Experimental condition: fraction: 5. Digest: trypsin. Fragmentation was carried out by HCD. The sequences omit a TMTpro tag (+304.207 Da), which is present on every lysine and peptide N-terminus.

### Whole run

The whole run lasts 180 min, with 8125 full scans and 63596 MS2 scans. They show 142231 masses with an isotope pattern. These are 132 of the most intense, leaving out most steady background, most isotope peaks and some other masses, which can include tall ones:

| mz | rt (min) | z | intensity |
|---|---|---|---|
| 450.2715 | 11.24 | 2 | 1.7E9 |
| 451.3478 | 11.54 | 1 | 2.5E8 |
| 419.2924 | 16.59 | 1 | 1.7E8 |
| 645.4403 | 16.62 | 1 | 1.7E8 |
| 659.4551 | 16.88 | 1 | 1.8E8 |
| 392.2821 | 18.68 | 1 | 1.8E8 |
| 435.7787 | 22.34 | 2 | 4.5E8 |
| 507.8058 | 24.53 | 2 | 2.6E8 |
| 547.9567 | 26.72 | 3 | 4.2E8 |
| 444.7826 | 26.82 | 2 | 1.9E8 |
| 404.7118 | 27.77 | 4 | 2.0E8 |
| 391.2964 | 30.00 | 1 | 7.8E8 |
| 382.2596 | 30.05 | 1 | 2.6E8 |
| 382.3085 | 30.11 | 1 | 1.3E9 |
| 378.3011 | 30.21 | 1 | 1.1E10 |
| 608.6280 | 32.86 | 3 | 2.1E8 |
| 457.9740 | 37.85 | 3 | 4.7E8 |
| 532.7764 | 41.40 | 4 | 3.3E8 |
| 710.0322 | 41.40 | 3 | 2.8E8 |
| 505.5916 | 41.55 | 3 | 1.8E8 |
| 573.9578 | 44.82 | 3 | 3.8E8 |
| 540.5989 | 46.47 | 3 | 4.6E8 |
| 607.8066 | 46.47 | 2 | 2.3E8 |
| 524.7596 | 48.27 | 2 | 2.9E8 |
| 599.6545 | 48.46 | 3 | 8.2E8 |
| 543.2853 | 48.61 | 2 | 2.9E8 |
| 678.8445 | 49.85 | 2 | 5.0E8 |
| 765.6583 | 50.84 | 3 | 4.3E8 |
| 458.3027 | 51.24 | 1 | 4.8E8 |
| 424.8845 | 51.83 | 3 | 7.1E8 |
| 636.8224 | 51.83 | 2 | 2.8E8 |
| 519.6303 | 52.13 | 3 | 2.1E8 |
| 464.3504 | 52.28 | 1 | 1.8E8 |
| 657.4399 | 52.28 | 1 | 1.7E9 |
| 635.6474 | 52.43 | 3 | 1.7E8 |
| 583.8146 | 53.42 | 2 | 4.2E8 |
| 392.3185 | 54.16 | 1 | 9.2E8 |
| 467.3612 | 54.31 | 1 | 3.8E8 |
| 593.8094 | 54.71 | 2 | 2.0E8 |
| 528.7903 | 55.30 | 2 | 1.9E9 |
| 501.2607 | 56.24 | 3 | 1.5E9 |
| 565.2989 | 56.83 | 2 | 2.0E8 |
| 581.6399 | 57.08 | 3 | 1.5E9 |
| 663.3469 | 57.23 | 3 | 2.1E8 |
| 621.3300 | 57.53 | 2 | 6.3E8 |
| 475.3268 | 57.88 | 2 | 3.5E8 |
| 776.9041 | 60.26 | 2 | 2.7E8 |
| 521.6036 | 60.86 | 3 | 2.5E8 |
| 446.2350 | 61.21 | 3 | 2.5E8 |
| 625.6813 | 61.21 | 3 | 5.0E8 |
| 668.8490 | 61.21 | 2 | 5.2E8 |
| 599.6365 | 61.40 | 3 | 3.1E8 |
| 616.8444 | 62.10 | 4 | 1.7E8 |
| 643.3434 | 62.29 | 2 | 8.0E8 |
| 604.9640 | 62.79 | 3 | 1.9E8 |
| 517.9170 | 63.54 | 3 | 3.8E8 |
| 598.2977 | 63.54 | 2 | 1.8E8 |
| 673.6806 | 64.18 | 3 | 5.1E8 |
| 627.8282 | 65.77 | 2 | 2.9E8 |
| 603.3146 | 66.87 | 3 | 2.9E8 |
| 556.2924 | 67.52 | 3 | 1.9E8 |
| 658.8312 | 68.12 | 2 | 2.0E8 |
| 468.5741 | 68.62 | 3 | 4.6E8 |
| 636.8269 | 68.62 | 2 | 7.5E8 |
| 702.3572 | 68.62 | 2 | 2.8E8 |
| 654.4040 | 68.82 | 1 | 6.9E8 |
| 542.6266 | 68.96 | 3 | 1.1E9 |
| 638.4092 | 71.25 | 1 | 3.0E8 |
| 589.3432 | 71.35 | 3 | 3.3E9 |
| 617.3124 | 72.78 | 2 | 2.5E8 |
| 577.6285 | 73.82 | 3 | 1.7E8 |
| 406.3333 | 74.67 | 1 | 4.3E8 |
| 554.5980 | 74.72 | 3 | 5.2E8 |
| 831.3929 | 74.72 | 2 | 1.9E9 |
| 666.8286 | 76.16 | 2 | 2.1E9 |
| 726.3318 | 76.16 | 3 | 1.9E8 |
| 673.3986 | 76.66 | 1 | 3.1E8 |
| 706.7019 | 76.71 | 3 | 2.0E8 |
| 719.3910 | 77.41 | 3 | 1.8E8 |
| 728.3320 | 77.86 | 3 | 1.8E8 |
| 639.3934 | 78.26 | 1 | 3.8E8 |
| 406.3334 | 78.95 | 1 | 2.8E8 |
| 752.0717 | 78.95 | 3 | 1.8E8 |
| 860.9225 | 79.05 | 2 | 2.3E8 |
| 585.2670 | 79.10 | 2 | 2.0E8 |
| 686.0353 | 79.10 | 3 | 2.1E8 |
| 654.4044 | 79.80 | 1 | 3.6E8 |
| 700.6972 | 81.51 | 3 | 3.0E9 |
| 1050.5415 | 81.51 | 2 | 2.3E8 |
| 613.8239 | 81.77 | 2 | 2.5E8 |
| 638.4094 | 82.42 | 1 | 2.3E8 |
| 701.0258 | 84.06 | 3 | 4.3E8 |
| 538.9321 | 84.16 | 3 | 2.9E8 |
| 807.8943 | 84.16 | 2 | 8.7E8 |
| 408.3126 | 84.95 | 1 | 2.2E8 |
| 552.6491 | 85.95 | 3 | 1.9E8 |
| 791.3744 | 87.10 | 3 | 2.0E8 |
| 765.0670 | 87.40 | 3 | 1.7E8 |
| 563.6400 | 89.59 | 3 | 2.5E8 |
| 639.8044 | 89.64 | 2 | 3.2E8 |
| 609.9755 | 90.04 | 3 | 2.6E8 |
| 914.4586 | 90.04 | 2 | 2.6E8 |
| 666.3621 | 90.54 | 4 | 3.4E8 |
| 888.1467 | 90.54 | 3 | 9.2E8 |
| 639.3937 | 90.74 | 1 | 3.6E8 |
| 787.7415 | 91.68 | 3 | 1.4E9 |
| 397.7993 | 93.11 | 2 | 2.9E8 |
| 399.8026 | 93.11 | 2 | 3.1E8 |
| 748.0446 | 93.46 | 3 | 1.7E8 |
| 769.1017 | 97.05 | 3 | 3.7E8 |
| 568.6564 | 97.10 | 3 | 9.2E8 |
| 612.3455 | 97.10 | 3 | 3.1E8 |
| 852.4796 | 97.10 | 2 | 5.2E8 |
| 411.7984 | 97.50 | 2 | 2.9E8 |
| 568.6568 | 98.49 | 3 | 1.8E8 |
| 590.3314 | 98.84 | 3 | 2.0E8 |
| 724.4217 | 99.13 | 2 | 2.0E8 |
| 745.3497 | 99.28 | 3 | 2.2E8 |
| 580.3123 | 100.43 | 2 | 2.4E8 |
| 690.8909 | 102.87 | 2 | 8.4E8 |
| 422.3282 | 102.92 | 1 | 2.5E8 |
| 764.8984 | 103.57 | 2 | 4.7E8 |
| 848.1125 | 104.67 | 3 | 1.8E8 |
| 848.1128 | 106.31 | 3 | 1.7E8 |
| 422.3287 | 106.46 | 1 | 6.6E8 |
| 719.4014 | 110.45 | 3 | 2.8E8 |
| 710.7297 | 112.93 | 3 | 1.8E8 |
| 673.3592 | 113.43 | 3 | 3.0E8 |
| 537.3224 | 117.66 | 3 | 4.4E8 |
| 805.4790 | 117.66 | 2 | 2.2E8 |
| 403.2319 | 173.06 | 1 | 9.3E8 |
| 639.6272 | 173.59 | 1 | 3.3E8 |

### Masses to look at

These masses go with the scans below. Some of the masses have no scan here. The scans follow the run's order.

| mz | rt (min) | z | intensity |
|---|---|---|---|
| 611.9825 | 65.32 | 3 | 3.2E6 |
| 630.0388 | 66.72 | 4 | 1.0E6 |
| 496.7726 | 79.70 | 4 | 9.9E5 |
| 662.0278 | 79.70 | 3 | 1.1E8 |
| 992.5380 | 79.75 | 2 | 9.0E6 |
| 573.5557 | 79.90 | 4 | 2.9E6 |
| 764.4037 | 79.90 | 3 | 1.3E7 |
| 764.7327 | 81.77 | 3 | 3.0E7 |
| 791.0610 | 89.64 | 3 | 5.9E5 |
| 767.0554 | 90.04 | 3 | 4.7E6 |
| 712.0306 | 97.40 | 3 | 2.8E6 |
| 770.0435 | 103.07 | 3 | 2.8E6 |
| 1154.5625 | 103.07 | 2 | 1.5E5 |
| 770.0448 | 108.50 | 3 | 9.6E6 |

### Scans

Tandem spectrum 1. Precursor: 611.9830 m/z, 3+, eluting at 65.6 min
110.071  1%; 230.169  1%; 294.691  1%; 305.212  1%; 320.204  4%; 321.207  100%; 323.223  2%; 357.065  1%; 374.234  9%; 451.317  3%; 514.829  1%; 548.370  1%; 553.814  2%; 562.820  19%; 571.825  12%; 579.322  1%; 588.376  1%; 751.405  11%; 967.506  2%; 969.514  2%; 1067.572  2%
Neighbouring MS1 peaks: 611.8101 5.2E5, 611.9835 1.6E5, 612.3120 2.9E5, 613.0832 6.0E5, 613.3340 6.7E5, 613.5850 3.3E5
Interpretation: EVGDY(+79.97)GQLHK
P(correct): 25%
Next best: none
Marked peaks:
m/z 110.07: H immonium
m/z 294.69: y2^2
m/z 305.21: intact tag
m/z 451.32: y1
m/z 579.32: precursor-98^3
m/z 588.38: y2

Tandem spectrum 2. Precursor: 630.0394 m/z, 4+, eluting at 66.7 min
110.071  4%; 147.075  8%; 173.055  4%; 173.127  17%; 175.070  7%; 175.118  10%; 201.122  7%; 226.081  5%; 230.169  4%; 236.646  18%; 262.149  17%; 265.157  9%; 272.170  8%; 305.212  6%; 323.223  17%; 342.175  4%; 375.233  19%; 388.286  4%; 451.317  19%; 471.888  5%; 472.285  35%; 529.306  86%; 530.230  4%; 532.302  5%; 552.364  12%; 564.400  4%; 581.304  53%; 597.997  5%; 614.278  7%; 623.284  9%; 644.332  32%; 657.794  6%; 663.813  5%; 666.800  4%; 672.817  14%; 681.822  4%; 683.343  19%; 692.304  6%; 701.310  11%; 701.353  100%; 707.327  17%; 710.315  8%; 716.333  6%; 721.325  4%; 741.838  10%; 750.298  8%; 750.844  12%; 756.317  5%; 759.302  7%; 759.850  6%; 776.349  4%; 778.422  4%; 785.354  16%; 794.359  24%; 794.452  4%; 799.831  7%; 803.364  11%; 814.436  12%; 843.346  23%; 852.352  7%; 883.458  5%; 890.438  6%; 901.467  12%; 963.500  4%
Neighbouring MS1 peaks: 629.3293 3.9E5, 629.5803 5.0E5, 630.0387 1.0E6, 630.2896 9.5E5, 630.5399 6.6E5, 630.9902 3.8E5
Interpretation: SSSGS(+79.97)EHSTEGSVSLGDGPLSR
P(correct): 20%
Next best: SSSGSEHS(+79.97)TEGSVSLGDGPLSR [20%]; SS(+79.97)SGSEHSTEGSVSLGDGPLSR [20%]; SSS(+79.97)GSEHSTEGSVSLGDGPLSR [15%]
Marked peaks, taking the likeliest candidate:
m/z 110.07: H immonium
m/z 147.08: int(SS-28)
m/z 173.06: int(GD)
m/z 173.13: int(SL-28)
m/z 175.07: int(SS)
m/z 175.12: y1
m/z 201.12: int(SL)
m/z 236.65: y4^2
m/z 262.15: y2
m/z 265.16: y5^2
m/z 305.21: intact tag
m/z 342.18: y7-18^2
m/z 375.23: y3
m/z 472.29: y4
m/z 529.31: y5
m/z 644.33: y6
m/z 666.80: b11-98^2
m/z 683.34: y7-18
m/z 701.35: y7
m/z 710.32: b12-98^2
m/z 750.30: b12-18^2
m/z 759.30: b12^2
m/z 759.85: b13-98^2
m/z 799.83: b13-18^2
m/z 803.36: b14-98^2
m/z 814.44: y8
m/z 843.35: b14-18^2
m/z 852.35: b14^2
m/z 883.46: y9-18
m/z 901.47: y9

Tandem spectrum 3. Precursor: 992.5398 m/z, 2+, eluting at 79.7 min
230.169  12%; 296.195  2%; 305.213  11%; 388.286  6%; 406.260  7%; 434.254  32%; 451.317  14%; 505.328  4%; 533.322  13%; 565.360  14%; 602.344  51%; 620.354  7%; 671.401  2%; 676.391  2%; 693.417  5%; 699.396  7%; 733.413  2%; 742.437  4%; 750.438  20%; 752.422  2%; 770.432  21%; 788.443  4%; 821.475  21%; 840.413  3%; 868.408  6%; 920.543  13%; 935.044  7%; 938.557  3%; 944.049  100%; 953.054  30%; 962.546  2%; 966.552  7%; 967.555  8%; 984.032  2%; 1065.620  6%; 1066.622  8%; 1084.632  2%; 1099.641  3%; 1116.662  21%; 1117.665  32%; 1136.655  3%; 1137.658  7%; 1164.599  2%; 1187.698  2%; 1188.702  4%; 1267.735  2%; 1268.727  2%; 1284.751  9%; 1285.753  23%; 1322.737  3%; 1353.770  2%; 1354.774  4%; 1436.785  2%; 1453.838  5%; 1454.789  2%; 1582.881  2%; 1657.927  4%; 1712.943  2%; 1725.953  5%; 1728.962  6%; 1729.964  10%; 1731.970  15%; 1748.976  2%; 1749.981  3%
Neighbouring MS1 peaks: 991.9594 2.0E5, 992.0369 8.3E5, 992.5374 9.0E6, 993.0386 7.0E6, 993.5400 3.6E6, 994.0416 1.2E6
Interpretation: EVS(+79.97)PAPVVAGQNK
P(correct): 99%
Next best: none
Marked peaks:
m/z 296.20: int(PVV)
m/z 305.21: intact tag
m/z 406.26: a1
m/z 434.25: b1
m/z 451.32: y1
m/z 505.33: a2
m/z 533.32: b2
m/z 565.36: y2
m/z 602.34: b3-98
m/z 676.39: y3-17
m/z 693.42: y3
m/z 699.40: b4-98
m/z 733.41: y4-17
m/z 750.44: y4
m/z 770.43: b5-98
m/z 821.48: y5
m/z 840.41: a5
m/z 868.41: b5
m/z 920.54: y6
m/z 966.55: b7-98
m/z 967.56: b7-98 M+1
m/z 1065.62: b8-98
m/z 1099.64: y8-17
m/z 1116.66: y8
m/z 1136.66: b9-98
m/z 1187.70: y9
m/z 1267.74: y10-17
m/z 1268.73: y10-17 M+1
m/z 1284.75: y10
m/z 1353.77: y11-98

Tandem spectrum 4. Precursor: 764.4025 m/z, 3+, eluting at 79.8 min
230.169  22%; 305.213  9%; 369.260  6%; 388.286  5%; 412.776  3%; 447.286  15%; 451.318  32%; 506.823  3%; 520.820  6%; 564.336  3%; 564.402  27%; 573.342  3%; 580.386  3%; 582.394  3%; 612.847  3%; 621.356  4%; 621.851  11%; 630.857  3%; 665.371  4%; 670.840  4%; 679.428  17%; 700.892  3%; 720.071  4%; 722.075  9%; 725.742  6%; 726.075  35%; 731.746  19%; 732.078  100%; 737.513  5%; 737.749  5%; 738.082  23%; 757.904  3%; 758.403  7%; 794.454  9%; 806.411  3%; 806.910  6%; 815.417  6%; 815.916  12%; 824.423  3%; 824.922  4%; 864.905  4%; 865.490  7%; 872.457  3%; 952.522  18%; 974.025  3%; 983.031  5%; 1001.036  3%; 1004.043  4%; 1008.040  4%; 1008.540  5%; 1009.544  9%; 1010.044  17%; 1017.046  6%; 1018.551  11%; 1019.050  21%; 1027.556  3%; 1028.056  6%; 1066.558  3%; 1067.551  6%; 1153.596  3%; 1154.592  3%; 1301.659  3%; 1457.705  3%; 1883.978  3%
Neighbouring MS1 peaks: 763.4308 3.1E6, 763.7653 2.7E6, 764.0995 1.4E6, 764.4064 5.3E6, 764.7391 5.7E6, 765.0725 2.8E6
Interpretation: KSS(+79.97)FSNSADDIK
P(correct): 90%
Next best: KS(+79.97)SFSNSADDIK [5%]
Marked peaks, taking the likeliest candidate:
m/z 305.21: intact tag
m/z 369.26: b1^2
m/z 412.78: b2^2
m/z 447.29: b3-98^2
m/z 451.32: y1
m/z 520.82: b4-98^2
m/z 564.34: b5-98^2
m/z 564.40: y2
m/z 621.36: b6-98^2
m/z 679.43: y3
m/z 731.75: precursor-98^3
m/z 737.51: b1
m/z 757.90: b9-98^2
m/z 758.40: precursor-18^3
m/z 794.45: y4
m/z 815.42: b10-98^2
m/z 865.49: y5
m/z 952.52: y6
m/z 1066.56: y7
m/z 1153.60: y8
m/z 1154.59: y8 M+1

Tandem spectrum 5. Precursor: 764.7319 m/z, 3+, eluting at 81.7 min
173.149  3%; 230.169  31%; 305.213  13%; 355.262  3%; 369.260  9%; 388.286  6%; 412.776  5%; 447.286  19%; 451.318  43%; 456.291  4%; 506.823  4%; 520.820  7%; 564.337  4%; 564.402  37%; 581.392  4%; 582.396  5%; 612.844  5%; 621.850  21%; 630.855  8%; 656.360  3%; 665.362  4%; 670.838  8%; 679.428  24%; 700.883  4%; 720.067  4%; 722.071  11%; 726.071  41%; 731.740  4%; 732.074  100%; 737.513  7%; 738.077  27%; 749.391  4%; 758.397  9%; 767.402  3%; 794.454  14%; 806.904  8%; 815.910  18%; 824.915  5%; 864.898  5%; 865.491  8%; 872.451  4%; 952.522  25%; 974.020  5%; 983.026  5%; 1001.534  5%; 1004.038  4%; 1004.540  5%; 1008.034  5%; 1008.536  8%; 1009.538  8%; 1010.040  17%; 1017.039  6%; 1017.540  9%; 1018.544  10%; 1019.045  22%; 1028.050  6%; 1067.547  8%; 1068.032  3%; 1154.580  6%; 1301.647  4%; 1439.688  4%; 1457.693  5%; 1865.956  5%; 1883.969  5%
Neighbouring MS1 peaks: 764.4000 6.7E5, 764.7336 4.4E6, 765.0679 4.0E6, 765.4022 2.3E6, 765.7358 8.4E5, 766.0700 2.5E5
Compared with scan 4, the neutral mass is about 0.99 Da heavier. The peaks in common include that scan's b1, b1^2, b2^2, y1, y2, y3, y4 and y5.
Interpretation: KSSFSN(+0.98)S(+79.97)ADDIK
P(correct): 80%
Next best: none
Marked peaks:
m/z 305.21: intact tag
m/z 369.26: b1^2
m/z 412.78: b2^2
m/z 447.29: b3-18^2
m/z 451.32: y1
m/z 456.29: b3^2
m/z 520.82: b4-18^2
m/z 564.34: b5-18^2
m/z 564.40: y2
m/z 621.85: b6-18^2
m/z 630.86: b6^2
m/z 665.36: b7-98^2
m/z 679.43: y3
m/z 700.88: b8-98^2
m/z 732.07: precursor-98^3
m/z 737.51: b1
m/z 758.40: b9-98^2
m/z 794.45: y4
m/z 815.91: b10-98^2
m/z 864.90: b10^2
m/z 865.49: y5
m/z 872.45: b11-98^2
m/z 1457.69: y11-98

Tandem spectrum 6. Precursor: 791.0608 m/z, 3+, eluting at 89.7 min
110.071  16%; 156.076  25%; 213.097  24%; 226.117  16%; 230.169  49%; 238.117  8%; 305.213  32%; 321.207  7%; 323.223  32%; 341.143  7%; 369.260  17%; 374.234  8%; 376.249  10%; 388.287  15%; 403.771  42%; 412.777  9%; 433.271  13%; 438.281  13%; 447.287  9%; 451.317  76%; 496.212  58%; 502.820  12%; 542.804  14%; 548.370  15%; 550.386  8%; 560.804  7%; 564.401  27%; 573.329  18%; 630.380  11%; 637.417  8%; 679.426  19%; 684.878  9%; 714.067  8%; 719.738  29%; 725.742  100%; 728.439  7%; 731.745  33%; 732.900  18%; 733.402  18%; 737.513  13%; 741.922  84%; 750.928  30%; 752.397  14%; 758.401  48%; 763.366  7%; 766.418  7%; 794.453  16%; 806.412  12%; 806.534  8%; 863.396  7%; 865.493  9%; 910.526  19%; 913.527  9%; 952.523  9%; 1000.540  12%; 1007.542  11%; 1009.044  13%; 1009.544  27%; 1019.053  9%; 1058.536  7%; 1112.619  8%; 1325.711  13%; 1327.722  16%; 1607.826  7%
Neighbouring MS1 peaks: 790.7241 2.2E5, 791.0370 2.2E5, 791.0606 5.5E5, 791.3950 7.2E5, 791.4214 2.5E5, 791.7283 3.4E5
Interpretation: KS(+79.97)SFS(+79.97)NSADDIK
P(correct): 45%
Next best: KS(+79.97)S(+79.97)FSNSADDIK [40%]; KSS(+79.97)FS(+79.97)NSADDIK [5%]
Marked peaks, taking the likeliest candidate:
m/z 305.21: intact tag
m/z 369.26: b1^2
m/z 403.77: b2-98^2
m/z 447.29: b3-98^2
m/z 451.32: y1
m/z 560.80: b4-18^2
m/z 564.40: y2
m/z 679.43: y3
m/z 737.51: b1
m/z 758.40: precursor-98^3
m/z 794.45: y4
m/z 806.53: b2-98
m/z 865.49: y5
m/z 952.52: y6

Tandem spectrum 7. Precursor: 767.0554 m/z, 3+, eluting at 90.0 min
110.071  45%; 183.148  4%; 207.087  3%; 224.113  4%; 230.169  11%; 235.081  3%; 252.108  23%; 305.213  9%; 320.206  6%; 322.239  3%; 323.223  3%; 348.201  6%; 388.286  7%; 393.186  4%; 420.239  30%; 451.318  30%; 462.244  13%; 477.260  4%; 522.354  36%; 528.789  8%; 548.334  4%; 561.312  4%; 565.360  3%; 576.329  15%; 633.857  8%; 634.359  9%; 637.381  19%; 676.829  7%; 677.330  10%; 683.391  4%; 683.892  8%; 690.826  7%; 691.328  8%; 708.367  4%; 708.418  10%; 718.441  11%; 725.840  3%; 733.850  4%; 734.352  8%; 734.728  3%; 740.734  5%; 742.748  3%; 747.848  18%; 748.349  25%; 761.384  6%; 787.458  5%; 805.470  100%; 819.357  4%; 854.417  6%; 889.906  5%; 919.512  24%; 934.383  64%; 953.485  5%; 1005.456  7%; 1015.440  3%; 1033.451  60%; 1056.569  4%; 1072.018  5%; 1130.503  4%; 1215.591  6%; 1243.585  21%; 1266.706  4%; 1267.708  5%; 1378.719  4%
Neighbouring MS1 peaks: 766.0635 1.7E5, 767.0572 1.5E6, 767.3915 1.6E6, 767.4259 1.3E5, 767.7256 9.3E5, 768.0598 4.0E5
Interpretation: DGVY(+79.97)DVPLHNPADAK
P(correct): 99%
Next best: none
Marked peaks:
m/z 110.07: H immonium
m/z 224.11: int(HN-28)
m/z 252.11: int(HN)
m/z 305.21: intact tag
m/z 348.20: int(PLH)
m/z 420.24: b1
m/z 451.32: y1
m/z 462.24: int(PLHN)
m/z 477.26: b2
m/z 522.35: y2
m/z 528.79: y7^2
m/z 548.33: a3
m/z 576.33: b3
m/z 633.86: y9^2
m/z 634.36: y9^2 M+1
m/z 637.38: y3
m/z 683.39: y10^2
m/z 690.83: b9^2
m/z 691.33: b9^2 M+1
m/z 708.42: y4
m/z 747.85: b10^2
m/z 748.35: b10^2 M+1
m/z 761.38: precursor-17^3
m/z 787.46: y5-18
m/z 805.47: y5
m/z 819.36: b4
m/z 919.51: y6
m/z 934.38: b5
m/z 1005.46: a6
m/z 1015.44: b6-18
m/z 1033.45: b6
m/z 1056.57: y7
m/z 1130.50: b7
m/z 1215.59: a8
m/z 1243.59: b8
m/z 1266.71: y9
m/z 1267.71: y9 M+1

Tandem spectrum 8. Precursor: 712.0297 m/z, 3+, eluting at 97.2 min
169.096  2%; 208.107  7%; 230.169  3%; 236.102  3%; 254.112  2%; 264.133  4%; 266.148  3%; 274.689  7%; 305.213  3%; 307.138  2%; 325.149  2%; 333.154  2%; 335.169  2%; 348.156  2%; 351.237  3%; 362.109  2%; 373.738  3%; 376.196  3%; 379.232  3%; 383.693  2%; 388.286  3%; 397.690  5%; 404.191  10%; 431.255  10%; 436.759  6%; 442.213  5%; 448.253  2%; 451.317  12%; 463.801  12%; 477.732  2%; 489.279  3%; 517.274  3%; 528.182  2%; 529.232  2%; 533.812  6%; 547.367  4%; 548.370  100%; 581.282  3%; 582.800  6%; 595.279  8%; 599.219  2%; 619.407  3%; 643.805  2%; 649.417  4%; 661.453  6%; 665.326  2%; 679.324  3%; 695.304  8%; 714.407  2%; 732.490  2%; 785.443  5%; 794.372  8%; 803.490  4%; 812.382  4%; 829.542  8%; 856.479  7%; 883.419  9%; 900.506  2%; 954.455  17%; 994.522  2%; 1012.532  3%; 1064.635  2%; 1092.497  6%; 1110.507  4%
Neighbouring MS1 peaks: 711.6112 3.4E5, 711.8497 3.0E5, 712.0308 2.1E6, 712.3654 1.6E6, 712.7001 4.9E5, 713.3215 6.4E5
Interpretation: GS(+79.97)PSVAASS(+79.97)PPAIPK
P(correct): 85%
Next best: GS(+79.97)PSVAAS(+79.97)SPPAIPK [15%]
Marked peaks, taking the likeliest candidate:
m/z 169.10: int(PA)
m/z 266.15: int(PPA)
m/z 274.69: y2^2
m/z 305.21: intact tag
m/z 362.11: int(S(+79.97)PP)
m/z 379.23: int(PPAI)
m/z 431.26: b2-98
m/z 451.32: y1
m/z 463.80: y6^2
m/z 529.23: b2
m/z 548.37: y2
m/z 661.45: y3
m/z 695.30: b4-18
m/z 714.41: b5-98
m/z 732.49: y4
m/z 785.44: b6-98
m/z 794.37: b5-18
m/z 812.38: b5
m/z 829.54: y5
m/z 856.48: b7-98
m/z 883.42: b6
m/z 954.46: b7
m/z 1110.51: b9-98

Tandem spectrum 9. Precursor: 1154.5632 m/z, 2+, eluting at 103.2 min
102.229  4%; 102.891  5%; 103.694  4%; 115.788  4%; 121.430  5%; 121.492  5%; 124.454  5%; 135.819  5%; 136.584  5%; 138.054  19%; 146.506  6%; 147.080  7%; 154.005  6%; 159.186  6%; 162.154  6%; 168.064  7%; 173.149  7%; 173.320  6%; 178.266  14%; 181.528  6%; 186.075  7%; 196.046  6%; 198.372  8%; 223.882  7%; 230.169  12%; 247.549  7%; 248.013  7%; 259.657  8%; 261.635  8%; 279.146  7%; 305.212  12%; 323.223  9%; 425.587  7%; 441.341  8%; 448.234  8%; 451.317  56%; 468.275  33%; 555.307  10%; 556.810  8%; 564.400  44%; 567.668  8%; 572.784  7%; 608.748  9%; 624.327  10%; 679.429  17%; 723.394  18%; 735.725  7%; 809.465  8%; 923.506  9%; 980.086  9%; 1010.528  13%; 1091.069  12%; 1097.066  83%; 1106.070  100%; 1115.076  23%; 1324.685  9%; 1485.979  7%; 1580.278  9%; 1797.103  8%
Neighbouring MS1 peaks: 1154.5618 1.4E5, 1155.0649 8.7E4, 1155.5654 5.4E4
Interpretation: YSS(+79.97)VYGASVSDEDLK
P(correct): 90%
Next best: none
Marked peaks:
m/z 305.21: intact tag
m/z 451.32: y1
m/z 468.28: b1
m/z 555.31: b2
m/z 564.40: y2
m/z 624.33: b3-98
m/z 679.43: y3
m/z 723.39: b4-98
m/z 923.51: y5
m/z 1010.53: y6
m/z 1324.69: y10

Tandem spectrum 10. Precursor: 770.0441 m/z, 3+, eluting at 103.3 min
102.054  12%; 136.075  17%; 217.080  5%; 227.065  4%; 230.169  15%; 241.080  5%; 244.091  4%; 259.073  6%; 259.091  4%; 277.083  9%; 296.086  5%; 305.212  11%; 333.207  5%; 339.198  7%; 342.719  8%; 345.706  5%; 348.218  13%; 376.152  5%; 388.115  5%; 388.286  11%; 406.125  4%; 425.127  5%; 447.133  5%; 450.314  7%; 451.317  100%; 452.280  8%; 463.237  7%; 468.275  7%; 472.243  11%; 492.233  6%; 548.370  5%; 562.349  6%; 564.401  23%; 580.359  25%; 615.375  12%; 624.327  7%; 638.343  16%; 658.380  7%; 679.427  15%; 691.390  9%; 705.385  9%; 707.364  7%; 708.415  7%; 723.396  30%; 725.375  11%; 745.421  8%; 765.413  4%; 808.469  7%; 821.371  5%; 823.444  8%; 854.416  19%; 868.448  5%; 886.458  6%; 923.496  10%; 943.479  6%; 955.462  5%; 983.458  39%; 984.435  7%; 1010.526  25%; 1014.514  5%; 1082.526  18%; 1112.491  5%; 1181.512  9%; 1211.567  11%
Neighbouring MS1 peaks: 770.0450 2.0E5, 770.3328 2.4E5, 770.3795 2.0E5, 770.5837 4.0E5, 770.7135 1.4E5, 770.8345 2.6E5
The same neutral mass as scan 9, in a different charge state and at about the same time. Recurring here: scan 9's b1, y1, y2, y3, y5 and y6.
Interpretation: YSS(+79.97)VYGASVSDEDLK
P(correct): 50%
Next best: YS(+79.97)SVYGASVSDEDLK [45%]
Marked peaks, taking the likeliest candidate:
m/z 102.05: E immonium
m/z 136.08: Y immonium
m/z 305.21: intact tag
m/z 447.13: int(SDED)
m/z 451.32: y1
m/z 468.28: b1
m/z 564.40: y2
m/z 624.33: b3-98
m/z 679.43: y3
m/z 723.40: b4-98
m/z 808.47: y4
m/z 821.37: b4
m/z 886.46: b5-98
m/z 923.50: y5
m/z 943.48: b6-98
m/z 984.44: b5
m/z 1010.53: y6
m/z 1014.51: b7-98
m/z 1112.49: b7
m/z 1181.51: b8-18

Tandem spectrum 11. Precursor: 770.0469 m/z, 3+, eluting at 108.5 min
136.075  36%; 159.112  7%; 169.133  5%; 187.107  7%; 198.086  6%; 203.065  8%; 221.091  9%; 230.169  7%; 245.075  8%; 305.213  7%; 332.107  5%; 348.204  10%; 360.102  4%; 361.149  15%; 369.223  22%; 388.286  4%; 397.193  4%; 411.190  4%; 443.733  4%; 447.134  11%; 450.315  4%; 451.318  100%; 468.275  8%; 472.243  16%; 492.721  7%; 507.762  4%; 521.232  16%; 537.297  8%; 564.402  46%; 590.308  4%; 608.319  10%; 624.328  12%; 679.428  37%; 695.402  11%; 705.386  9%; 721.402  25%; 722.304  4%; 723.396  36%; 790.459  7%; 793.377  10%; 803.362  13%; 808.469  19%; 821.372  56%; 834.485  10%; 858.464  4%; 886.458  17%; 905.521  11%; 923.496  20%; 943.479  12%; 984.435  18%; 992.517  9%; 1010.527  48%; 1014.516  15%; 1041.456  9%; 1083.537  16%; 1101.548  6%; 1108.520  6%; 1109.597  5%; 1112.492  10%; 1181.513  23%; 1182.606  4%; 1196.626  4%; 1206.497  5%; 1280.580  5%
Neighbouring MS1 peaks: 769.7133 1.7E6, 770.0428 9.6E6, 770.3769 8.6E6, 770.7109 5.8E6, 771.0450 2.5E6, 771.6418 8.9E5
The same neutral mass as scan 9, in a different charge state, but 5 min later. A modification may sit on another residue here, which would move the fragments between the two sites. Shared peaks include scan 9's b1, y1, y2, y3, y5 and y6.
Interpretation: YS(+79.97)SVYGASVSDEDLK
P(correct): 95%
Next best: none
Marked peaks:
m/z 136.08: Y immonium
m/z 159.11: int(SV-28)
m/z 187.11: int(SV)
m/z 203.07: int(SD)
m/z 221.09: int(YG)
m/z 245.08: int(DE)
m/z 305.21: intact tag
m/z 332.11: int(SDE)
m/z 360.10: int(DED)
m/z 447.13: int(SDED)
m/z 451.32: y1
m/z 468.28: b1
m/z 537.30: b2-98
m/z 564.40: y2
m/z 590.31: y8-17^2
m/z 624.33: b3-98
m/z 679.43: y3
m/z 722.30: b3
m/z 723.40: b4-98
m/z 790.46: y4-18
m/z 793.38: a4
m/z 803.36: b4-18
m/z 808.47: y4
m/z 821.37: b4
m/z 886.46: b5-98
m/z 923.50: y5
m/z 943.48: b6-98
m/z 984.44: b5
m/z 992.52: y6-18
m/z 1010.53: y6
m/z 1014.52: b7-98
m/z 1041.46: b6
m/z 1101.55: b8-98
m/z 1109.60: y7
m/z 1112.49: b7
m/z 1181.51: b8-18
m/z 1196.63: y8
m/z 1280.58: b9-18

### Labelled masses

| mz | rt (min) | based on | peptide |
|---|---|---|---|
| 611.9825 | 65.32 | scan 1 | EVGDY(+79.97)GQLHK (only a guess) |
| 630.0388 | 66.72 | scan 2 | SSSGS(+79.97)EHSTEGSVSLGDGPLSR (only a guess) |
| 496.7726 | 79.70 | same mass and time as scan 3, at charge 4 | EVS(+79.97)PAPVVAGQNK |
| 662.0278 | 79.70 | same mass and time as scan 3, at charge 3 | EVS(+79.97)PAPVVAGQNK |
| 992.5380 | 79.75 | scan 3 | EVS(+79.97)PAPVVAGQNK |
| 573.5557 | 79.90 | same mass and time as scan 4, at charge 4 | KSS(+79.97)FSNSADDIK (site uncertain) |
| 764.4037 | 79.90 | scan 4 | KSS(+79.97)FSNSADDIK (site uncertain) |
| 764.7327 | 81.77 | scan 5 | KSSFSN(+0.98)S(+79.97)ADDIK (uncertain) |
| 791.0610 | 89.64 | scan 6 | KS(+79.97)SFS(+79.97)NSADDIK (site uncertain) |
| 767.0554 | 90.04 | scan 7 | DGVY(+79.97)DVPLHNPADAK |
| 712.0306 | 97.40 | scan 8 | GS(+79.97)PSVAASS(+79.97)PPAIPK (site uncertain) |
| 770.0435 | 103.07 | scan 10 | YSS(+79.97)VYGASVSDEDLK (site uncertain) |
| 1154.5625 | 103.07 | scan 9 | YSS(+79.97)VYGASVSDEDLK |
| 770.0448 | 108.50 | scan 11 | YS(+79.97)SVYGASVSDEDLK |